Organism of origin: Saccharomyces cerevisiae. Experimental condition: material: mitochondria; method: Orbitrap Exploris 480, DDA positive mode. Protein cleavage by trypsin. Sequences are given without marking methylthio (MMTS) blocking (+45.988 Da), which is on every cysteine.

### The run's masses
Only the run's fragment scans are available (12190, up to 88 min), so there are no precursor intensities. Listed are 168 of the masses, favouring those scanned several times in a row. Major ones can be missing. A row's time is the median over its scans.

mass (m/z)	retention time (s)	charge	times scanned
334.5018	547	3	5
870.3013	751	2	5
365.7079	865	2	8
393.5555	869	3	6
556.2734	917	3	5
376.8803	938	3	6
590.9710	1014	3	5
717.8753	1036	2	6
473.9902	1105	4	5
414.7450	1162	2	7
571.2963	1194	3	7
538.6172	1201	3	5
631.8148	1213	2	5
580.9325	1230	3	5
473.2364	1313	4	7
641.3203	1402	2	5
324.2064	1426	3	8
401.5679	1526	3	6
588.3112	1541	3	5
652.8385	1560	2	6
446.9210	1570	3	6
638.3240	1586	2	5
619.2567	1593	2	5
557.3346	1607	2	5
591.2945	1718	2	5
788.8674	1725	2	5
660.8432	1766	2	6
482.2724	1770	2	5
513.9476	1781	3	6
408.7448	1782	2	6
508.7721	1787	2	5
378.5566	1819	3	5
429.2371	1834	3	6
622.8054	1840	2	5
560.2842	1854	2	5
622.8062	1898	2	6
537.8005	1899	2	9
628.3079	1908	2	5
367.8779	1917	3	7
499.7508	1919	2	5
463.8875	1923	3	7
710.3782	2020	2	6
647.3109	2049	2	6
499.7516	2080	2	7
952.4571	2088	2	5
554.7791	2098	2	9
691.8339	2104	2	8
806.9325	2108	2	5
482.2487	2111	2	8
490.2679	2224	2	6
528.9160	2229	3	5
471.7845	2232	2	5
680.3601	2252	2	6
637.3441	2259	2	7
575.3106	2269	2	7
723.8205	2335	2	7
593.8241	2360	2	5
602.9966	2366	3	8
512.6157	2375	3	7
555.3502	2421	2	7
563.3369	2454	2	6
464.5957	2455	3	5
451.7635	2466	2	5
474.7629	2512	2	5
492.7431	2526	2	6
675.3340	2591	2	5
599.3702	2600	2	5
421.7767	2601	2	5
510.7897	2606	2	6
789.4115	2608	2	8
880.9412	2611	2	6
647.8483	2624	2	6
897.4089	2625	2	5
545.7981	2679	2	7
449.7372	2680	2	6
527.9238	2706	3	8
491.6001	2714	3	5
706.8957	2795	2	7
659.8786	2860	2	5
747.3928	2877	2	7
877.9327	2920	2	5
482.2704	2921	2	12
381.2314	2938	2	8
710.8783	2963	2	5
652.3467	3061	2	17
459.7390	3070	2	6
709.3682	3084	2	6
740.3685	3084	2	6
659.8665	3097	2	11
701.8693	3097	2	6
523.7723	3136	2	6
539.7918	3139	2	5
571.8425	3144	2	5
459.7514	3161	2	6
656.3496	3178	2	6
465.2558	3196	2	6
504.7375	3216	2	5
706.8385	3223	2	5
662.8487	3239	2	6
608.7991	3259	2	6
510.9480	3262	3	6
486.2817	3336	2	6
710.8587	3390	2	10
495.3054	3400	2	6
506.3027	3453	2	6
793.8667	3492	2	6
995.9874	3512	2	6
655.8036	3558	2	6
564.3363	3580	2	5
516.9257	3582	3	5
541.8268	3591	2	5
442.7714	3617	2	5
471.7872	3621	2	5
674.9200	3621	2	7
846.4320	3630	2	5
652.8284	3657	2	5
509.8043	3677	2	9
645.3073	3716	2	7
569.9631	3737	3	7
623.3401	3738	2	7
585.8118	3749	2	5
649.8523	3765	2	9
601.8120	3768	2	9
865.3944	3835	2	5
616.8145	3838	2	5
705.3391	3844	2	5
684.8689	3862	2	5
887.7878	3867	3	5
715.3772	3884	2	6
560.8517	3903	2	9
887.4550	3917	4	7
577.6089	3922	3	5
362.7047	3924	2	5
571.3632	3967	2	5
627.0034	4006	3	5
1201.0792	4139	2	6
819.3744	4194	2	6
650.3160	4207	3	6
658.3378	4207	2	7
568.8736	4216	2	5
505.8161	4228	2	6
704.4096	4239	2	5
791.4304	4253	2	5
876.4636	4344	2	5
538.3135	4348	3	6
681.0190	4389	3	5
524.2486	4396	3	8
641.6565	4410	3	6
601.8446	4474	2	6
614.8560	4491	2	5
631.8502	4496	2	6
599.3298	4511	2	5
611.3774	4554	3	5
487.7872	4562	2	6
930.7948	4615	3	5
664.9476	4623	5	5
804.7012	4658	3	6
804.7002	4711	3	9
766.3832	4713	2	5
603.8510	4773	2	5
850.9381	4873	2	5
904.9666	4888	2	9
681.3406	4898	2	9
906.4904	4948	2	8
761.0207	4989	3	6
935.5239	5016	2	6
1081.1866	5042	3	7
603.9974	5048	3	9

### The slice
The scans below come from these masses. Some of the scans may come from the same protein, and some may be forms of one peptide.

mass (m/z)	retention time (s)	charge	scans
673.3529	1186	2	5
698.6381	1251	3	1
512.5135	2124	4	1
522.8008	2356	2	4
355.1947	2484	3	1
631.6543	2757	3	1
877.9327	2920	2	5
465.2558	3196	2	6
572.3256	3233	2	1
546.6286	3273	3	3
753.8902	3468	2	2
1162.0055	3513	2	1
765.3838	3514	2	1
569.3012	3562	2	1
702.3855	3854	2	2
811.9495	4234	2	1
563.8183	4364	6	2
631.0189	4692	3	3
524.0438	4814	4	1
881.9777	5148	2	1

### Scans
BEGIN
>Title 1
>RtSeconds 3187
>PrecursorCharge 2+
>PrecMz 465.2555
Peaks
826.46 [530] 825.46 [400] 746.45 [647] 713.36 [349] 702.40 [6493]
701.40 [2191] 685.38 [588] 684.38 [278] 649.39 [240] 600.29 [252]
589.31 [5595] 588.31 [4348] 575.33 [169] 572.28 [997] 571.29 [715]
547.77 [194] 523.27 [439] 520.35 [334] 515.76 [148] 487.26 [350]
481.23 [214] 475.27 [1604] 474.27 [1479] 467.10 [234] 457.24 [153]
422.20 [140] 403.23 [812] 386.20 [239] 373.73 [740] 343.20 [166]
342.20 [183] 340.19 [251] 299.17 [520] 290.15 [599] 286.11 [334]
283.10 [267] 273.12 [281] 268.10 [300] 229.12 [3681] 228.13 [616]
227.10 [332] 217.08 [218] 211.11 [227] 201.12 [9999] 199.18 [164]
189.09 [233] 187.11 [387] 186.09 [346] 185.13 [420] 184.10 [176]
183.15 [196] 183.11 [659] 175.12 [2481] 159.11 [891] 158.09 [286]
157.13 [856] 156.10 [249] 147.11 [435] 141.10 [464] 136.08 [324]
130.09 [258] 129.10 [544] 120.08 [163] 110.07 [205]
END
Marked peaks: 201.12 = a2; 588.31 = y5; 229.12 = b2; 175.12 = y1; 701.40 = y6; 474.27 = y4; 157.13 = internal-AL-CO; 403.23 = y3; 571.29 = y5-NH3; 228.13 = internal-LN; 290.15 = y2; 299.17 = internal-LNA; 185.13 = internal-AL; 186.09 = internal-NA; 158.09 = y1-NH3; 273.12 = y2-NH3; 684.38 = y6-NH3; 386.20 = y3-NH3; 211.11 = b2-H2O; 342.20 = b3; 457.24 = y4-NH3
Assignment: DLLNALDR
Match confidence: 0.99
Source protein: Ammonia transport outward protein 3 (ATO3, Q12359)

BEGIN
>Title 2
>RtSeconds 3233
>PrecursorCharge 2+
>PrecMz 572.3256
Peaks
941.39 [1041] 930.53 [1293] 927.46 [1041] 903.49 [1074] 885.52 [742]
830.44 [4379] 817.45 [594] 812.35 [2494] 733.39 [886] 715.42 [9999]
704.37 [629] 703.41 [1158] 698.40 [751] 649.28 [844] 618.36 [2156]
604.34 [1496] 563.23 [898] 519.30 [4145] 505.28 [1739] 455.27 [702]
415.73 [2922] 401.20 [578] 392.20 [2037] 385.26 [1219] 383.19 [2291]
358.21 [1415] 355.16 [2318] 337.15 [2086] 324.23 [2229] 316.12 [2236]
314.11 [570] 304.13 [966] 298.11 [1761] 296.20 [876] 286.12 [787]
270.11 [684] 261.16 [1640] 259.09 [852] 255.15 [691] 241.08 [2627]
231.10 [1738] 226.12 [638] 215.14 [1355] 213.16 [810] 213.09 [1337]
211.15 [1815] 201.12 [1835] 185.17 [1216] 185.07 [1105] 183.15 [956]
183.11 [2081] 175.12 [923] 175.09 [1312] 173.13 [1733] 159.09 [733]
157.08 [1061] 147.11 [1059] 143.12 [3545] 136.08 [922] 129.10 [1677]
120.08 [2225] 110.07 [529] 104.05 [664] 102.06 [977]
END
Marked peaks: 830.44 = y8; 519.30 = y5; 415.73 = y8²⁺; 120.08 = imm F; 618.36 = y6; 183.11 = b2-H2O; 201.12 = b2; 173.13 = a2; 129.10 = y1-H2O; 147.11 = y1; 733.39 = y7; 296.20 = b3-H2O; 226.12 = internal-PGA
Assignment: VTLPDVPGAFK
Match confidence: 0.98
Source protein: Threonine dehydratase, mitochondrial (ILV1, P00927)

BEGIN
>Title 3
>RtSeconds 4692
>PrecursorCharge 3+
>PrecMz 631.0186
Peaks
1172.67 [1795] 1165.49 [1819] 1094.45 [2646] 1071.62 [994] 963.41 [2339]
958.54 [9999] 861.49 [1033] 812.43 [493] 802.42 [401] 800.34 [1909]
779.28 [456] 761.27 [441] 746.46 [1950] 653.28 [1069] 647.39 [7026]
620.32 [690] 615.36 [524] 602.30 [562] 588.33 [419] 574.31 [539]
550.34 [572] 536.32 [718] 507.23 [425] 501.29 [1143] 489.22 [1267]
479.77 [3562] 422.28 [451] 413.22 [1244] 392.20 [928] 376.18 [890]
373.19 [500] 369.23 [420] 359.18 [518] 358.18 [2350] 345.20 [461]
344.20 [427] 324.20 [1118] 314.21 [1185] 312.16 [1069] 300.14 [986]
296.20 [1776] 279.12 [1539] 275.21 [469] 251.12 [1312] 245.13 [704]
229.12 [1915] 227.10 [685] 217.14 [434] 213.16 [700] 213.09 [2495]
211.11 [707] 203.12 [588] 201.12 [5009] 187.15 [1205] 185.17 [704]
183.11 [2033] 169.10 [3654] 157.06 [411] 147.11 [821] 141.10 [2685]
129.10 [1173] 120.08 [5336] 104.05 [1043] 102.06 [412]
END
Marked peaks: 958.54 = y9; 647.39 = y6; 120.08 = imm F; 201.12 = a2; 479.77 = y9²⁺; 213.09 = internal-PD; 358.18 = b3-H2O; 746.46 = y7; 229.12 = b2; 1172.67 = y11; 296.20 = internal-LVT-H2O; 279.12 = internal-FM; 251.12 = internal-FM-CO; 489.22 = b4-H2O; 314.21 = internal-LVT; 129.10 = y1-H2O; 501.29 = internal-PGAFK; 324.20 = y6²⁺; 312.16 = internal-PDV; 104.05 = imm M; 861.49 = y8; 1071.62 = y10; 392.20 = internal-FML; 376.18 = b3; 147.11 = y1; 536.32 = y10²⁺; 211.11 = b2-H2O; 185.17 = internal-LV-CO; 245.13 = internal-ML; 213.16 = internal-LV; 620.32 = b5; 550.34 = y5; 602.30 = b5-H2O; 373.19 = internal-PGAF; 275.21 = y2; 422.28 = y3; 217.14 = internal-ML-CO; 344.20 = internal-MLV; 507.23 = b4; 102.06 = a1; 802.42 = b7-H2O
Assignment: EVFMLVTLPDVPGAFKK
Match confidence: 0.99
Source protein: Threonine dehydratase, mitochondrial (ILV1, P00927)

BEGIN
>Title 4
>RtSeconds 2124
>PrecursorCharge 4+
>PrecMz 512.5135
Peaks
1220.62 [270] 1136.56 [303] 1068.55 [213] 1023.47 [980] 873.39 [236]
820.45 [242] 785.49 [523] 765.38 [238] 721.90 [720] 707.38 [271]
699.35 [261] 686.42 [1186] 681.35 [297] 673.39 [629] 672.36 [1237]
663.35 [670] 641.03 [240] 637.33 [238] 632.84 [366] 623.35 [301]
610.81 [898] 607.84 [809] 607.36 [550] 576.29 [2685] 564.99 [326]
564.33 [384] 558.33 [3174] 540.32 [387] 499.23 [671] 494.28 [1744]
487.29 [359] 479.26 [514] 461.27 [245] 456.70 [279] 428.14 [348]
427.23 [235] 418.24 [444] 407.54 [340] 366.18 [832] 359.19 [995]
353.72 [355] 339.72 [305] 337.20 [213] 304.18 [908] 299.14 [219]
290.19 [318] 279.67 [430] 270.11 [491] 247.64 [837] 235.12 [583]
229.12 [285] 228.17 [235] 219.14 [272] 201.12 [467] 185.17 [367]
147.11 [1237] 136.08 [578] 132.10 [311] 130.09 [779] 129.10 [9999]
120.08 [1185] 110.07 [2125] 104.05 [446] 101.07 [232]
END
Marked peaks: 129.10 = y1-H2O; 110.07 = imm H; 147.11 = y1; 120.08 = imm F; 359.19 = y3; 610.81 = y11²⁺; 130.09 = y1-NH3; 673.39 = y6; 235.12 = b2; 136.08 = imm Y; 270.11 = internal-PGD; 104.05 = imm M; 487.29 = y4; 407.54 = y11³⁺; 681.35 = b6-H2O; 1220.62 = y11; 699.35 = b6; 820.45 = y7; 637.33 = y17³⁺; 337.20 = y6²⁺
Assignment: HPSYTLKPGDMFSVKPDK
Match confidence: 0.99
Source protein: Small ribosomal subunit protein uS4m (NAM9, P27929)

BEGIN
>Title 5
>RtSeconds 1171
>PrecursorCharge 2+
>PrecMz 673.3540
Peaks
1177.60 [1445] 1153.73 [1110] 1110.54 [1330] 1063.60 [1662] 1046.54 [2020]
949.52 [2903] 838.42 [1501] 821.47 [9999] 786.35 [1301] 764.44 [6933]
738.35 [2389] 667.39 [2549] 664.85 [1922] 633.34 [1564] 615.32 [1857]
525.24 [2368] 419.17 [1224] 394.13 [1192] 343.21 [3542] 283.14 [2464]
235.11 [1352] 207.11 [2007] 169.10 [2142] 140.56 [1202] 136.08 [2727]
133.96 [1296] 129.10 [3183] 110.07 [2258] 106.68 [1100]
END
Marked peaks: 821.47 = y8; 764.44 = y7; 343.21 = y3; 949.52 = y9; 667.39 = y6; 283.14 = b3; 525.24 = b5; 169.10 = b2; 1046.54 = y10-NH3; 664.85 = prec-NH3²⁺; 1177.60 = y11
Assignment: PANNQGPPNLPAR
Match confidence: 0.99
Source protein: Pore membrane protein of 33 kDa (POM33, Q12164)

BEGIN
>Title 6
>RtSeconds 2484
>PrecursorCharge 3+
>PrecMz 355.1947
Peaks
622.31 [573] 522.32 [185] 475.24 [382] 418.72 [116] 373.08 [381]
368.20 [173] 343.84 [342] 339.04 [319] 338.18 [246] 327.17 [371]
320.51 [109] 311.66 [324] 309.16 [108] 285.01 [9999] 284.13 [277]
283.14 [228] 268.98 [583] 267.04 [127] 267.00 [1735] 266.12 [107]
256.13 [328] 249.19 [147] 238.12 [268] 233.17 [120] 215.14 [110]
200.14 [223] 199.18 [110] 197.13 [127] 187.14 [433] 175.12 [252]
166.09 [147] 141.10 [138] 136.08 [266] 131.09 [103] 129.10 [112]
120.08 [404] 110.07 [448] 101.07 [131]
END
Marked peaks: 622.31 = y4; 110.07 = imm H; 120.08 = imm F; 475.24 = y3; 311.66 = y4²⁺; 238.12 = y3²⁺; 136.08 = imm Y; 175.12 = y1; 338.18 = y2; 200.14 = a2; 368.20 = y5²⁺; 418.72 = y6²⁺
Assignment: NLTLFHYR
Match confidence: 0.95
Source protein: Threonine dehydratase, mitochondrial (ILV1, P00927)

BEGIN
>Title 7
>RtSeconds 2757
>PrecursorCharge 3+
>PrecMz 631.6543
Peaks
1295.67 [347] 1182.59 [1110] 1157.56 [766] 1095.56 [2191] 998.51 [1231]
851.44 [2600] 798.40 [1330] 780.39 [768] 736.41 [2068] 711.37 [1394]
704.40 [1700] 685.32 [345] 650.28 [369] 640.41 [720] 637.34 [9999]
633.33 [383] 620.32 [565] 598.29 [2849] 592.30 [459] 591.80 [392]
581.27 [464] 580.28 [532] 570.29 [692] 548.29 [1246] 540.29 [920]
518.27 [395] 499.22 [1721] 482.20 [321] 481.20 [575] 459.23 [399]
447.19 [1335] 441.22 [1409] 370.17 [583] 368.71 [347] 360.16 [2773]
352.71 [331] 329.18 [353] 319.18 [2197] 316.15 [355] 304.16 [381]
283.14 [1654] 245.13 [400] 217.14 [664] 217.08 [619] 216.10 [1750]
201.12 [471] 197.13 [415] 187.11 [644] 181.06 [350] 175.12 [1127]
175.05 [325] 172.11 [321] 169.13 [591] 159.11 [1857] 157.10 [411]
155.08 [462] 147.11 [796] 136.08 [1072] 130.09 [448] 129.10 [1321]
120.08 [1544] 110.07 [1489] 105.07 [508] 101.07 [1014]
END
Marked peaks: 637.34 = y5; 598.29 = b6; 360.16 = internal-PFD; 851.44 = y7; 319.18 = y5²⁺; 1095.56 = y9; 736.41 = y6; 216.10 = internal-QS; 499.22 = b5; 283.14 = b3; 120.08 = imm F; 110.07 = imm H; 441.22 = y3; 711.37 = b7; 447.19 = internal-SPFD; 798.40 = b8; 548.29 = y9²⁺; 998.51 = y8; 175.12 = y1; 1182.59 = y10; 101.07 = imm Q; 540.29 = y4; 780.39 = b8-H2O; 1157.56 = b11; 570.29 = a6; 169.13 = internal-VP-CO; 370.17 = b4; 481.20 = b5-H2O; 620.32 = y5-NH3; 580.28 = b6-H2O; 201.12 = internal-IS; 155.08 = b2; 592.30 = y10²⁺ 13C; 197.13 = internal-VP; 245.13 = internal-PF; 459.23 = internal-PFDV; 591.80 = y10²⁺; 304.16 = y2; 316.15 = internal-SEV; 368.71 = y6²⁺
Assignment: PGQSEVISPFDVPVHER
Match confidence: 0.99
Source protein: Small ribosomal subunit protein uS4m (NAM9, P27929)

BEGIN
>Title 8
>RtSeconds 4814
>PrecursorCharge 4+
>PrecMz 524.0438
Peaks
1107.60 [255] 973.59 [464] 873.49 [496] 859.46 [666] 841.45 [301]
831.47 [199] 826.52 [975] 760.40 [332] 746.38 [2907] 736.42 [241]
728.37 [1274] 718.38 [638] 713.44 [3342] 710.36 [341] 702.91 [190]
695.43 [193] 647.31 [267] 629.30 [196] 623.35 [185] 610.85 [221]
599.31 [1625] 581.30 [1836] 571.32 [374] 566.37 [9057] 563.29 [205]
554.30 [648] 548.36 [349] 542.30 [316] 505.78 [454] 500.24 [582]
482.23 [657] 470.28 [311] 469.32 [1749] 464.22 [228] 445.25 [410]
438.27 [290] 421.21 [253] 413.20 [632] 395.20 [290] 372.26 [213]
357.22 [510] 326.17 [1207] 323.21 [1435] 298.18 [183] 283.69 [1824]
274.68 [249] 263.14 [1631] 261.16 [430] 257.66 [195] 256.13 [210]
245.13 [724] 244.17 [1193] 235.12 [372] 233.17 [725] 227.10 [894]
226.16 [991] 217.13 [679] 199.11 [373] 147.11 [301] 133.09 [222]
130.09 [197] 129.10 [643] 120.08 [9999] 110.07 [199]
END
Marked peaks: 120.08 = imm F; 245.13 = b2; 217.13 = a2; 554.30 = y9²⁺; 129.10 = y1-H2O; 873.49 = b8; 505.78 = y8²⁺; 445.25 = b4; 760.40 = b7; 542.30 = b5; 147.11 = y1; 1107.60 = y9; 736.42 = y6; 610.85 = b11²⁺; 110.07 = imm H; 130.09 = y1-NH3; 702.91 = y12²⁺; 298.18 = internal-LSP
Assignment: PFLSPFAILPHHLEISFK
Match confidence: 0.98
Source protein: Small ribosomal subunit protein uS4m (NAM9, P27929)

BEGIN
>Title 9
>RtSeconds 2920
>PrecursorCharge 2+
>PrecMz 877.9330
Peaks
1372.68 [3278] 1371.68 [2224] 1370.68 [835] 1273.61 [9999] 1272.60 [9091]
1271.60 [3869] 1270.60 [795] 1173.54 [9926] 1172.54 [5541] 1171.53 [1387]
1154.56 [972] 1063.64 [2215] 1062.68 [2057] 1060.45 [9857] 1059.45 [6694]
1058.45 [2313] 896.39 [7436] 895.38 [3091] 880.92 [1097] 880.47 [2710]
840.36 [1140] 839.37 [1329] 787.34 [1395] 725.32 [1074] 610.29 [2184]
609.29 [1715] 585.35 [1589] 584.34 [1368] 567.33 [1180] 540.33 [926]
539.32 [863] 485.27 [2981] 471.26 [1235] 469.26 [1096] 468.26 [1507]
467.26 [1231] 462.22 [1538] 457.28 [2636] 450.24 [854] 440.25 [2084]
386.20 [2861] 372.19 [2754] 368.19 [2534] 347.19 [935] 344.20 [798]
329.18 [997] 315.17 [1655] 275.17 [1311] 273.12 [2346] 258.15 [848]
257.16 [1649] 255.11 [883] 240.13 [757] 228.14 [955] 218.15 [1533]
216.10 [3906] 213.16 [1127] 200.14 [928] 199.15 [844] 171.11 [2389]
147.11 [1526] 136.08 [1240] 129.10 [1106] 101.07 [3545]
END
Marked peaks: 101.07 = imm Q; 895.38 = y8; 485.27 = b5; 386.20 = b4; 372.19 = internal-GSQV; 457.28 = a5; 368.19 = b4-H2O; 171.11 = b2; 273.12 = internal-GSQ; 1058.45 = y9; 609.29 = y5; 315.17 = internal-SQV; 462.22 = y4; 218.15 = y2; 147.11 = y1; 1171.53 = y10; 584.34 = b6; 136.08 = imm Y; 467.26 = b5-H2O; 129.10 = y1-H2O; 329.18 = y3-H2O; 347.19 = y3; 200.14 = y2-H2O; 255.11 = internal-GSQ-H2O; 258.15 = b3; 1270.60 = y11; 240.13 = b3-H2O
Assignment: LGSQVVLYGNDFDEAK
Match confidence: 0.99
Source protein: Threonine dehydratase, mitochondrial (ILV1, P00927)

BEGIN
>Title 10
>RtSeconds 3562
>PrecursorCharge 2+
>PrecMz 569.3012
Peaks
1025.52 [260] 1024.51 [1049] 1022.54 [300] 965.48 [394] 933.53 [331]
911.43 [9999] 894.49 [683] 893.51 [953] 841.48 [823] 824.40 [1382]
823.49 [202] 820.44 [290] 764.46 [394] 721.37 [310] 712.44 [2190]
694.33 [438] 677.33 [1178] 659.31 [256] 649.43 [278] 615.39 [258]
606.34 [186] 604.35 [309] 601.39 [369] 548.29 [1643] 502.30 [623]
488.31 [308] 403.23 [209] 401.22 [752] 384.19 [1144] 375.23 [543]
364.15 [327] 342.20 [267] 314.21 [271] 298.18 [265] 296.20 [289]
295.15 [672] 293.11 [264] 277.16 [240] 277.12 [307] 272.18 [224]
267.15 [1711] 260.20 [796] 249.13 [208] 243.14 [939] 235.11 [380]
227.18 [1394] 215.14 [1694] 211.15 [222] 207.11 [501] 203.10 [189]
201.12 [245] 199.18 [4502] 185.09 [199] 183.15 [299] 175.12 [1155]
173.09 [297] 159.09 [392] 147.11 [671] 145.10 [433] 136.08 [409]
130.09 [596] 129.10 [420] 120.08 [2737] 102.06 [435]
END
Marked peaks: 911.43 = y7; 199.18 = a2; 120.08 = imm F; 548.29 = y4; 227.18 = b2; 824.40 = y6; 677.33 = y5; 175.12 = y1; 384.19 = y3-NH3; 1024.51 = y8; 401.22 = y3; 207.11 = internal-SF-CO; 102.06 = imm E; 235.11 = internal-SF; 277.12 = internal-FE; 296.20 = b3-H2O; 314.21 = b3; 659.31 = y5-H2O; 201.12 = internal-IS; 249.13 = internal-FE-CO
Assignment: IISFEFPER
Match confidence: 0.99
Source protein: Threonine dehydratase, mitochondrial (ILV1, P00927)

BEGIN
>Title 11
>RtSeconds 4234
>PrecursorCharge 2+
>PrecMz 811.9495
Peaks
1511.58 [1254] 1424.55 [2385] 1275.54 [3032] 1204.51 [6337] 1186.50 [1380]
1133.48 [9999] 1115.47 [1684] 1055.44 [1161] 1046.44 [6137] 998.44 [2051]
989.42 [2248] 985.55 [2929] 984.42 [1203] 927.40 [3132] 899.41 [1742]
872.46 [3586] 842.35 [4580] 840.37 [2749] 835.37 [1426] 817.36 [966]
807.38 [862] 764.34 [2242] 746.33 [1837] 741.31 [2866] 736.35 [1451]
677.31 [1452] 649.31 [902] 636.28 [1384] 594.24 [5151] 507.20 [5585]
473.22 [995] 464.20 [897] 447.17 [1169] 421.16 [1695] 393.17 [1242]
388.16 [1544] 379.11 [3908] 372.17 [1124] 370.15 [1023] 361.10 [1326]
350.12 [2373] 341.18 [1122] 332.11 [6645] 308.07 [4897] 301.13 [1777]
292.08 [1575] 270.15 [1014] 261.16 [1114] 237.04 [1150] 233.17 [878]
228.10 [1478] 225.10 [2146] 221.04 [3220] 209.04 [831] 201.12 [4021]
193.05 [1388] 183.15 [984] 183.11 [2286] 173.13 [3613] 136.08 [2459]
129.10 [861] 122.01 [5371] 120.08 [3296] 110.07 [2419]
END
Marked peaks: 872.46 = y8; 120.08 = imm F; 985.55 = y9; 136.08 = imm Y; 261.16 = b2; 233.17 = a2
Assignment: LFYTILGVNGEQLR
Match confidence: 0.60
Could also be: anything else, 0.40
Source protein: MIOREX complex component 1 (MRX1, P40050), if the peptide is right

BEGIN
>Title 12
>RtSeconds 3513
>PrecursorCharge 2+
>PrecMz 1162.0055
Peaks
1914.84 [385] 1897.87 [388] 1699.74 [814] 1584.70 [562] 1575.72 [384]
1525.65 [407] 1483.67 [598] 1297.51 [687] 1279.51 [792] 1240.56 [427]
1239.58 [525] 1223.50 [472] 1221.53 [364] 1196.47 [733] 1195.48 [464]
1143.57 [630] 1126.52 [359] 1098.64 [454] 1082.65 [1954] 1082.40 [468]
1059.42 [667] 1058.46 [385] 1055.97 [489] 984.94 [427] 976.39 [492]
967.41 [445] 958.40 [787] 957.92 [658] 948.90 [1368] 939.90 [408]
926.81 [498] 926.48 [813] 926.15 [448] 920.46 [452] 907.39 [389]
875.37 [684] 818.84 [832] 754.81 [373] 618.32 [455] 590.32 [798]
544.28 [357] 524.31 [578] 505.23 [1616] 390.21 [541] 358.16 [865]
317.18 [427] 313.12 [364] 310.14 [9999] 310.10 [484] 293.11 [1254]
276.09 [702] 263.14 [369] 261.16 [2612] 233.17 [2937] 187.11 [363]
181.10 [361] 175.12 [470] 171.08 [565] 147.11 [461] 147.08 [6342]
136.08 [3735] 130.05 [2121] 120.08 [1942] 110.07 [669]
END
Marked peaks: 310.14 = y2; 147.08 = y1; 136.08 = imm Y; 233.17 = a2; 261.16 = b2; 130.05 = y1-NH3; 120.08 = imm F; 505.23 = b4; 948.90 = b16-H2O²⁺; 293.11 = y2-NH3; 358.16 = internal-LED; 1699.74 = b14; 590.32 = a5; 958.40 = y16-H2O²⁺; 110.07 = imm H; 957.92 = b16²⁺; 1483.67 = b12; 1584.70 = b13; 390.21 = b3; 1239.58 = b10; 618.32 = b5; 967.41 = y16²⁺; 907.39 = b15²⁺; 1914.84 = b16; 263.14 = internal-VY; 1221.53 = b10-H2O
Assignment: FLEDLGYTYHDETDNTVYQ
Match confidence: 0.99
Source protein: Threonine dehydratase, mitochondrial (ILV1, P00927)

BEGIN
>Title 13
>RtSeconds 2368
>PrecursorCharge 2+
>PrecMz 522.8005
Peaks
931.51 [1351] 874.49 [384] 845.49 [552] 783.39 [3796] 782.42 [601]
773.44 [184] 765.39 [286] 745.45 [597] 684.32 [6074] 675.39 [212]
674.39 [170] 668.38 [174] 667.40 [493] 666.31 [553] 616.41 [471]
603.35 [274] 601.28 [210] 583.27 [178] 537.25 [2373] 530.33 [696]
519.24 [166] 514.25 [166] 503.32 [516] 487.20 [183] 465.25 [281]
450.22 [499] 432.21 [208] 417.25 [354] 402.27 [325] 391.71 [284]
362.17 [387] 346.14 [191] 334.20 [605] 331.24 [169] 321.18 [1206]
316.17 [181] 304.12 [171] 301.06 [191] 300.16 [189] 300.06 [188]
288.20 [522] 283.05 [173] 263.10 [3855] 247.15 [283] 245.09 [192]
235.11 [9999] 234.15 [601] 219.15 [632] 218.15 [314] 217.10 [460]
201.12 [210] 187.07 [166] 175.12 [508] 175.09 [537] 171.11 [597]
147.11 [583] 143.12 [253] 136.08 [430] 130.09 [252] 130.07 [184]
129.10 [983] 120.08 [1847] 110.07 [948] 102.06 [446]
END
Marked peaks: 931.51 = y9; 129.10 = y1-H2O; 745.45 = y7; 171.11 = b2; 147.11 = y1; 503.32 = y5; 616.41 = y6; 102.06 = imm E; 874.49 = y8; 402.27 = y4; 218.15 = y2; 143.12 = a2; 130.09 = y1-NH3; 201.12 = y2-NH3; 300.16 = b3; 331.24 = y3
Assignment: LGEELTAIAK
Match confidence: 0.90
Source protein: Small ribosomal subunit protein uS7m (RSM7, P47150)
Probably co-isolated: DFVFSESSK (2+, m/z 523.25): 234.15 = y2; 263.10 = b2; 321.18 = y3; 362.17 = b3; 450.22 = y4; 537.25 = y5; 684.32 = y6; 783.39 = y7

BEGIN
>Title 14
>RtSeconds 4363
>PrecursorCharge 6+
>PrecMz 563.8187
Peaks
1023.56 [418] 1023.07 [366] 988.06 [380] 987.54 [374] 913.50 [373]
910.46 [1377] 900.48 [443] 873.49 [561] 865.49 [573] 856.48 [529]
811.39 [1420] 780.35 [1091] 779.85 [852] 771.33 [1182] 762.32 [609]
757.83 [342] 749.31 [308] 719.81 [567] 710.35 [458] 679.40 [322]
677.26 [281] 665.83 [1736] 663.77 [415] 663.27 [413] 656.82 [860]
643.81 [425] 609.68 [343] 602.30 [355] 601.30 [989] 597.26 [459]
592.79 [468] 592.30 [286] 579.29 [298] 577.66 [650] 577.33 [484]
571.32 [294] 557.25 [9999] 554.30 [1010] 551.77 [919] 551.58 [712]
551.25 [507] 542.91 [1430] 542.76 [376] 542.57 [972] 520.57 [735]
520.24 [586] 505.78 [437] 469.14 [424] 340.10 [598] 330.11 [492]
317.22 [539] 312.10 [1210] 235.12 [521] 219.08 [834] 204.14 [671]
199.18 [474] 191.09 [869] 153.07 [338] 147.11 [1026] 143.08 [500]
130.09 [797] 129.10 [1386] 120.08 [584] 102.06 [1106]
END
Against scan 8, the neutral mass is about 1284.72 Da heavier. The peaks in common include that scan's y1, y8²⁺ and y9²⁺.
Marked peaks: 129.10 = y1-H2O; 102.06 = imm E; 147.11 = y1; 554.30 = y9²⁺; 130.09 = y1-NH3; 577.66 = b14³⁺ 13C; 120.08 = imm F; 865.49 = b14²⁺; 873.49 = y7; 856.48 = b14-H2O²⁺; 577.33 = b14³⁺; 505.78 = y8²⁺; 987.54 = b16²⁺; 1023.07 = b17²⁺; 609.68 = b15³⁺
Assignment: KPFFTPWKPRPFLSPFAILPHHLEISFK
Match confidence: 0.90
Source protein: Small ribosomal subunit protein uS4m (NAM9, P27929)

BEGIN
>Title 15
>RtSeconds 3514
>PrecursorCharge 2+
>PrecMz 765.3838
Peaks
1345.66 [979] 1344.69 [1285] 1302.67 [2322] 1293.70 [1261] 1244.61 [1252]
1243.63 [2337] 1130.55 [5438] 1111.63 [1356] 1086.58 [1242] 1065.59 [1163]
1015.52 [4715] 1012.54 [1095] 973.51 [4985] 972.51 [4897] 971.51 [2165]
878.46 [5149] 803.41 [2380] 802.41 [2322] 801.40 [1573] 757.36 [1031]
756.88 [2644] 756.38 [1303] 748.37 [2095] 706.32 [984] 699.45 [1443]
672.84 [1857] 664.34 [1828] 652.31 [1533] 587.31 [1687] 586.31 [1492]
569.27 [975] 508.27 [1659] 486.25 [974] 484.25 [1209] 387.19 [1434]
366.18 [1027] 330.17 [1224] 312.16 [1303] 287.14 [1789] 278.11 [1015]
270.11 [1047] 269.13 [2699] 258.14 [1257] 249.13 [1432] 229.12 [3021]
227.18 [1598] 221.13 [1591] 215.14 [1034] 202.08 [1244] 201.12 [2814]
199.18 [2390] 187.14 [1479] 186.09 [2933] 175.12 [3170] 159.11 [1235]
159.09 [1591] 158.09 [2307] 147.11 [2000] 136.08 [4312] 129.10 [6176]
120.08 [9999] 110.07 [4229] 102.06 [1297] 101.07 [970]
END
Marked peaks: 1130.55 = y9; 878.46 = y7; 1015.52 = y8; 110.07 = imm H; 175.12 = y1; 186.09 = b2; 269.13 = b3-H2O; 756.88 = prec-NH3²⁺; 1243.63 = y10; 158.09 = a2; 748.37 = b7-NH3; 672.84 = y11²⁺; 664.34 = y5; 287.14 = b3; 508.27 = y8²⁺; 652.31 = b6; 312.16 = internal-TLD-H2O; 756.38 = prec-H2O²⁺; 1344.69 = y11; 330.17 = internal-TLD; 270.11 = b3-NH3
Assignment: NATLDHITNMIMR
Match confidence: 0.99
Source protein: Small ribosomal subunit protein uS7m (RSM7, P47150)

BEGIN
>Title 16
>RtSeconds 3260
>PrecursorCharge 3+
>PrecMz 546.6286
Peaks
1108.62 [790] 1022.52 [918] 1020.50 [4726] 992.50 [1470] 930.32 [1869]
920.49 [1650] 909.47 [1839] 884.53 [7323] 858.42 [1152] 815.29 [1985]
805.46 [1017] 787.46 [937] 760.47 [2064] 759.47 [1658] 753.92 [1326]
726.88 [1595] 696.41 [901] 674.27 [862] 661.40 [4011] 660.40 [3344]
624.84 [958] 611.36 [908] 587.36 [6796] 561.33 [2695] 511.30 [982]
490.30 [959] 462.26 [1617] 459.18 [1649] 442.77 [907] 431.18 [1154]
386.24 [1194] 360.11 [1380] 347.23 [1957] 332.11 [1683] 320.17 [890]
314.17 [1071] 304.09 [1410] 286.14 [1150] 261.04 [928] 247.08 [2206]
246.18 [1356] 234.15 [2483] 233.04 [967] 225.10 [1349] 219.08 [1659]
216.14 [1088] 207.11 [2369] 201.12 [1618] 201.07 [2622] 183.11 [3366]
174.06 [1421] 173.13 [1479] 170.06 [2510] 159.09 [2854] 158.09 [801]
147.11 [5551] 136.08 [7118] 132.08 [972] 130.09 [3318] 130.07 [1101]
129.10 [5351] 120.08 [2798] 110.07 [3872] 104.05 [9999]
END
Marked peaks: 104.05 = imm M; 884.53 = y8; 587.36 = y5; 147.11 = y1; 129.10 = y1-H2O; 110.07 = imm H; 130.09 = y1-NH3; 120.08 = imm F; 247.08 = b2; 219.08 = a2; 304.09 = b3; 246.18 = y2; 753.92 = y14²⁺; 286.14 = internal-DGI; 511.30 = y9²⁺; 490.30 = y4; 787.46 = y7; 611.36 = y11²⁺; 442.77 = y8²⁺; 696.41 = y13²⁺; 1108.62 = y10
Assignment: MDGIISHPSIPPFVK
Match confidence: 0.99
Source protein: Pore membrane protein of 33 kDa (POM33, Q12164)

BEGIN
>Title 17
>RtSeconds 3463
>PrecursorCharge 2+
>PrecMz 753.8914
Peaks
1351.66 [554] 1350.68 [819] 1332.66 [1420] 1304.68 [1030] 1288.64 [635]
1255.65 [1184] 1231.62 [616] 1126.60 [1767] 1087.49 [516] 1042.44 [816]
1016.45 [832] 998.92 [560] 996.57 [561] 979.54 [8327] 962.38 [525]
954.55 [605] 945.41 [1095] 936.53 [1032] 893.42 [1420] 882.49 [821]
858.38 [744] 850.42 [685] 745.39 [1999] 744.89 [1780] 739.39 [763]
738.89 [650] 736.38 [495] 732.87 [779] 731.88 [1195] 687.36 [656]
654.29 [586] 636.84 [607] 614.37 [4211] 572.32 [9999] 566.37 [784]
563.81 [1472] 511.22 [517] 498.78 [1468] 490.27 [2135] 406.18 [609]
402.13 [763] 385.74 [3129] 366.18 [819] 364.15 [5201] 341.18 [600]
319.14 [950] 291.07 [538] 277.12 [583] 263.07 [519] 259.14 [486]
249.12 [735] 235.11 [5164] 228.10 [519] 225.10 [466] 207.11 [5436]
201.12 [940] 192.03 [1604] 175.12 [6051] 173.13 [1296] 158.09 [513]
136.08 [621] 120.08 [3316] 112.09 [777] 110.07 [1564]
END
Marked peaks: 572.32 = y10²⁺; 979.54 = y9-NH3; 175.12 = y1; 207.11 = a2; 364.15 = b3; 235.11 = b2; 614.37 = y6; 120.08 = imm F; 385.74 = y7²⁺; 490.27 = y9-NH3²⁺; 745.39 = prec-H2O²⁺ 13C; 744.89 = prec-H2O²⁺; 1126.60 = y10-NH3; 563.81 = y10-NH3²⁺; 498.78 = y9²⁺; 893.42 = b7; 1332.66 = b12; 1255.65 = y11-NH3; 1304.68 = a12; 882.49 = y8-NH3; 112.09 = imm R-NH3; 249.12 = internal-FE-CO; 1231.62 = b11; 636.84 = y11²⁺; 277.12 = internal-FE; 996.57 = y9; 511.22 = b4; 158.09 = y1-NH3; 259.14 = y2-NH3
Assignment: SFEFPERPGALTR
Match confidence: 0.99
Source protein: Threonine dehydratase, mitochondrial (ILV1, P00927)

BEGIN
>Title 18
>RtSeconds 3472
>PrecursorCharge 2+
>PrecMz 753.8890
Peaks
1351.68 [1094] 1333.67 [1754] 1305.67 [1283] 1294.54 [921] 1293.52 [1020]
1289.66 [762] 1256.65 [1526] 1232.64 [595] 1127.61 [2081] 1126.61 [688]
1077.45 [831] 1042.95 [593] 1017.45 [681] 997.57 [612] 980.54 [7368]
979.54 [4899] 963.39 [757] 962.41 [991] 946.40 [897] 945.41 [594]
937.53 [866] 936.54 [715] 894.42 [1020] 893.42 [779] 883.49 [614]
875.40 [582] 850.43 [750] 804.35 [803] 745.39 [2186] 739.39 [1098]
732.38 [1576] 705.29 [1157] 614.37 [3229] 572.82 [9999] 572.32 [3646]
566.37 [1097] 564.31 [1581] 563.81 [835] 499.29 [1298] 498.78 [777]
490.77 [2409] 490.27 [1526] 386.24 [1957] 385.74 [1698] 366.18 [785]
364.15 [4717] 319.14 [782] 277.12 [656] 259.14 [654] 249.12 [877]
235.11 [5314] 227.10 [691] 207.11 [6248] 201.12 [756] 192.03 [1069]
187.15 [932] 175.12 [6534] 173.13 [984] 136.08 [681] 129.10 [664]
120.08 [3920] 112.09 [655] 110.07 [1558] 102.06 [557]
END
Same precursor as scan 17 and at about the same time. Recurring here: that scan's b2, b3, b7, y1, y6, y7²⁺, y9²⁺ and y10²⁺.
Marked peaks: 175.12 = y1; 207.11 = a2; 235.11 = b2; 979.54 = y9-NH3; 364.15 = b3; 120.08 = imm F; 572.32 = y10²⁺; 614.37 = y6; 385.74 = y7²⁺; 490.27 = y9-NH3²⁺; 249.12 = internal-FE-CO; 563.81 = y10-NH3²⁺; 893.42 = b7; 498.78 = y9²⁺; 227.10 = internal-PE; 1126.61 = y10-NH3; 277.12 = internal-FE; 112.09 = imm R-NH3; 259.14 = y2-NH3; 875.40 = b7-H2O; 102.06 = imm E
Assignment: SFEFPERPGALTR
Match confidence: 0.99
Source protein: Threonine dehydratase, mitochondrial (ILV1, P00927)

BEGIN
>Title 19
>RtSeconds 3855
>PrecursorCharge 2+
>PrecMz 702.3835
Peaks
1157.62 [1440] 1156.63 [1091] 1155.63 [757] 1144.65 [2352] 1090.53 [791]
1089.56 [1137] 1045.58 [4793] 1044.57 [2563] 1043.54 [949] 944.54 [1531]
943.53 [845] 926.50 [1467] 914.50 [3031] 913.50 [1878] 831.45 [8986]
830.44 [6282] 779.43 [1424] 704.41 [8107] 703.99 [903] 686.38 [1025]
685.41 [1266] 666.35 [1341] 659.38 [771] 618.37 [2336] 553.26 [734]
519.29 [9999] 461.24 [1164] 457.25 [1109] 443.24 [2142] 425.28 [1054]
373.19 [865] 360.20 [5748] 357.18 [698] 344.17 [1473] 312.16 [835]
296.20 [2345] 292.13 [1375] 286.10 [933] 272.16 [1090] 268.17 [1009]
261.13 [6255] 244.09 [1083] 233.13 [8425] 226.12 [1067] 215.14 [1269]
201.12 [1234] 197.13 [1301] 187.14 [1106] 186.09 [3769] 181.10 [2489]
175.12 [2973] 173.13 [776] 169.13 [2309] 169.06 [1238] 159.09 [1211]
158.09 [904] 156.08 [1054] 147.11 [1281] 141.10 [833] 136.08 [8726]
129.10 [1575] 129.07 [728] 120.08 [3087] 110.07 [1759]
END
Against scan 2, the neutral mass is about 260.12 Da heavier. Recurring here: scan 2's y1, y5, y6 and y8. Moved by the same mass: that scan's b2 to 461.24 (b4 here).
Marked peaks: 519.29 = y5; 233.13 = a2; 830.44 = y8; 261.13 = b2; 360.20 = b3; 120.08 = imm F; 1044.57 = y10; 296.20 = b3-CH4SO; 618.37 = y6; 443.24 = b4-H2O; 129.10 = y1-H2O; 926.50 = y9-NH3; 197.13 = b2-CH4SO; 147.11 = y1; 461.24 = b4; 226.12 = internal-PGA; 373.19 = internal-PGAF; 943.53 = y9; 312.16 = internal-PDV
Assignment: M(+15.99)LVTLPDVPGAFK
Match confidence: 0.99
Source protein: Threonine dehydratase, mitochondrial (ILV1, P00927)

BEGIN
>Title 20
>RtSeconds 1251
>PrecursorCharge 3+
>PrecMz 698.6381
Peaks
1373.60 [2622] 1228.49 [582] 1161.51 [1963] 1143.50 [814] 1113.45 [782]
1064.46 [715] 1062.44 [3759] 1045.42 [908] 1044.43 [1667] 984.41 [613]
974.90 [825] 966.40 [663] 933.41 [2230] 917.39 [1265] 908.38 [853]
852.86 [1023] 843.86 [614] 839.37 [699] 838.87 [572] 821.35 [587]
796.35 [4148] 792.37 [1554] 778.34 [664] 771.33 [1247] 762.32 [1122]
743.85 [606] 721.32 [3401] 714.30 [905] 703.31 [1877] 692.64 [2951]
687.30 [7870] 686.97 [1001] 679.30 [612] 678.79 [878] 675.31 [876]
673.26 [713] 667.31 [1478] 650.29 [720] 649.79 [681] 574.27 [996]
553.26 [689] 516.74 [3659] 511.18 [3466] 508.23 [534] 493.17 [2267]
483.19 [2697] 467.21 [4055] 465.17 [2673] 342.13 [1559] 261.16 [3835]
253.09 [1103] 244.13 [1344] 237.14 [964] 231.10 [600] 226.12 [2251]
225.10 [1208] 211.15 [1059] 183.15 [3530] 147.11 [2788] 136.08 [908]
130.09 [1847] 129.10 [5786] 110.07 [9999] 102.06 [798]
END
Marked peaks: 110.07 = imm H; 687.30 = y11²⁺; 129.10 = y1-H2O; 796.35 = y6; 467.21 = y7²⁺; 261.16 = y2; 1062.44 = b9; 516.74 = y8²⁺; 183.15 = internal-PI-CO; 511.18 = b4; 721.32 = b6; 692.64 = prec-H2O³⁺; 147.11 = y1; 483.19 = a4; 1373.60 = y11; 493.17 = b4-H2O; 933.41 = y7; 1161.51 = b10; 703.31 = b6-H2O; 130.09 = y1-NH3; 1044.43 = b9-H2O; 342.13 = internal-PED; 792.37 = y13²⁺; 667.31 = y5; 244.13 = y2-NH3; 917.39 = b15²⁺; 771.33 = b13²⁺; 225.10 = internal-DH-CO; 762.32 = b13-H2O²⁺; 253.09 = internal-DH; 211.15 = internal-PI; 852.86 = b14²⁺; 574.27 = y14³⁺; 237.14 = internal-VH; 136.08 = imm Y; 678.79 = y11-NH3²⁺; 908.38 = b15-H2O²⁺; 1143.50 = b10-H2O; 102.06 = a1; 650.29 = b11²⁺ 13C; 553.26 = y4; 649.79 = b11²⁺; 778.34 = y6-H2O; 843.86 = b14-H2O²⁺; 743.85 = y12²⁺; 231.10 = a2; 508.23 = y8-NH3²⁺
Assignment: EEDHPIPEDVHENYENK
Match confidence: 0.99
Source protein: Plasma membrane ATPase 1 (PMA1, P05030) (or a close relative)

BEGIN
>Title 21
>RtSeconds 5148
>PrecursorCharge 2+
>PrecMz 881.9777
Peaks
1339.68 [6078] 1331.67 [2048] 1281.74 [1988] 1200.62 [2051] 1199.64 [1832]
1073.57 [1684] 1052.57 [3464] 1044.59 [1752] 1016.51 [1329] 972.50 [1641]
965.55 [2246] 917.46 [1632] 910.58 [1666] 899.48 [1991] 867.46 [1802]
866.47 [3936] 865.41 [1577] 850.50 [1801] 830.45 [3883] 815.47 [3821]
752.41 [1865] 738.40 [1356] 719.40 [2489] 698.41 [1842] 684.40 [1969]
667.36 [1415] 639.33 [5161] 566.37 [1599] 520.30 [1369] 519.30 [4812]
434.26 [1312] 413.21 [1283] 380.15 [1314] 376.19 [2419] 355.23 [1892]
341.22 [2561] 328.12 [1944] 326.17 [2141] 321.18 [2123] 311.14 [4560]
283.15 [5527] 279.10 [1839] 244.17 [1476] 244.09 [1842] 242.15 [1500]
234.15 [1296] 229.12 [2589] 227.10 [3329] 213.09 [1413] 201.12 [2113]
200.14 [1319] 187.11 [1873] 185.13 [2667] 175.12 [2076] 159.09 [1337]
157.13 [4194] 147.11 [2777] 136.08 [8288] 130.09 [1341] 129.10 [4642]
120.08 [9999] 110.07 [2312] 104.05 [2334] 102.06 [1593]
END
Relative to scan 3, this peptide measures about 128.09 Da lighter. Shared peaks include that scan's b2, b3 and y1. Shifted by that mass: scan 3's y6 to 519.30 (y5 here), y9 to 830.45 (y8 here), y11 to 1044.59 (y10 here).
Marked peaks: 120.08 = imm F; 519.30 = y5; 129.10 = y1-H2O; 830.45 = y8; 147.11 = y1; 229.12 = b2; 376.19 = b3; 104.05 = imm M; 326.17 = internal-LPD; 201.12 = a2; 1044.59 = y10; 102.06 = a1; 130.09 = y1-NH3
Assignment: EVFMLVTLPDVPGAFK
Match confidence: 0.90
Source protein: Threonine dehydratase, mitochondrial (ILV1, P00927)

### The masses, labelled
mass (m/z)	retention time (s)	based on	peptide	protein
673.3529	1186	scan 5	PANNQGPPNLPAR	POM33
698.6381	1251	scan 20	EEDHPIPEDVHENYENK	PMA1 (or a close relative)
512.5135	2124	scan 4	HPSYTLKPGDMFSVKPDK	NAM9
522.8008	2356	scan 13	LGEELTAIAK	RSM7
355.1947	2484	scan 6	NLTLFHYR	ILV1
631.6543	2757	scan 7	PGQSEVISPFDVPVHER	NAM9
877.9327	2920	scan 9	LGSQVVLYGNDFDEAK	ILV1
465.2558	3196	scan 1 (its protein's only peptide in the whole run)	DLLNALDR	ATO3 (rests on one peptide)
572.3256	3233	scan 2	VTLPDVPGAFK	ILV1
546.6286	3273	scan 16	MDGIISHPSIPPFVK	POM33
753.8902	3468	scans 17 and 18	SFEFPERPGALTR	ILV1
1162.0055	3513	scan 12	FLEDLGYTYHDETDNTVYQ	ILV1
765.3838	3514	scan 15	NATLDHITNMIMR	RSM7
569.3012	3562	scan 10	IISFEFPER	ILV1
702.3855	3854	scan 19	M(+15.99)LVTLPDVPGAFK	ILV1
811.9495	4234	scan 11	LFYTILGVNGEQLR (uncertain)	MRX1, if the peptide is right
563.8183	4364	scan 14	KPFFTPWKPRPFLSPFAILPHHLEISFK	NAM9
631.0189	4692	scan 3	EVFMLVTLPDVPGAFKK	ILV1
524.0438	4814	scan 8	PFLSPFAILPHHLEISFK	NAM9
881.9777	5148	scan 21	EVFMLVTLPDVPGAFK	ILV1

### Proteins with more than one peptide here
- Scans 2, 3, 6, 9, 10, 12, 17, 18, 19 and 21: 9 peptides of Threonine dehydratase, mitochondrial (ILV1, P00927). These scans cover residues 171-186, 392-408, 496-510, 520-527 and 553-571 of its 576 residues.
- Scans 4, 7, 8 and 14: 4 peptides of Small ribosomal subunit protein uS4m (NAM9, P27929). These scans cover residues 139-156, 419-446 and 460-476 of its 486 residues.
- Scans 5 and 16: 2 peptides of Pore membrane protein of 33 kDa (POM33, Q12164). These scans cover residues 5-17 and 236-250 of its 279 residues.
- Scans 13 and 15: 2 peptides of Small ribosomal subunit protein uS7m (RSM7, P47150). These scans cover residues 111-123 and 212-221 of its 247 residues.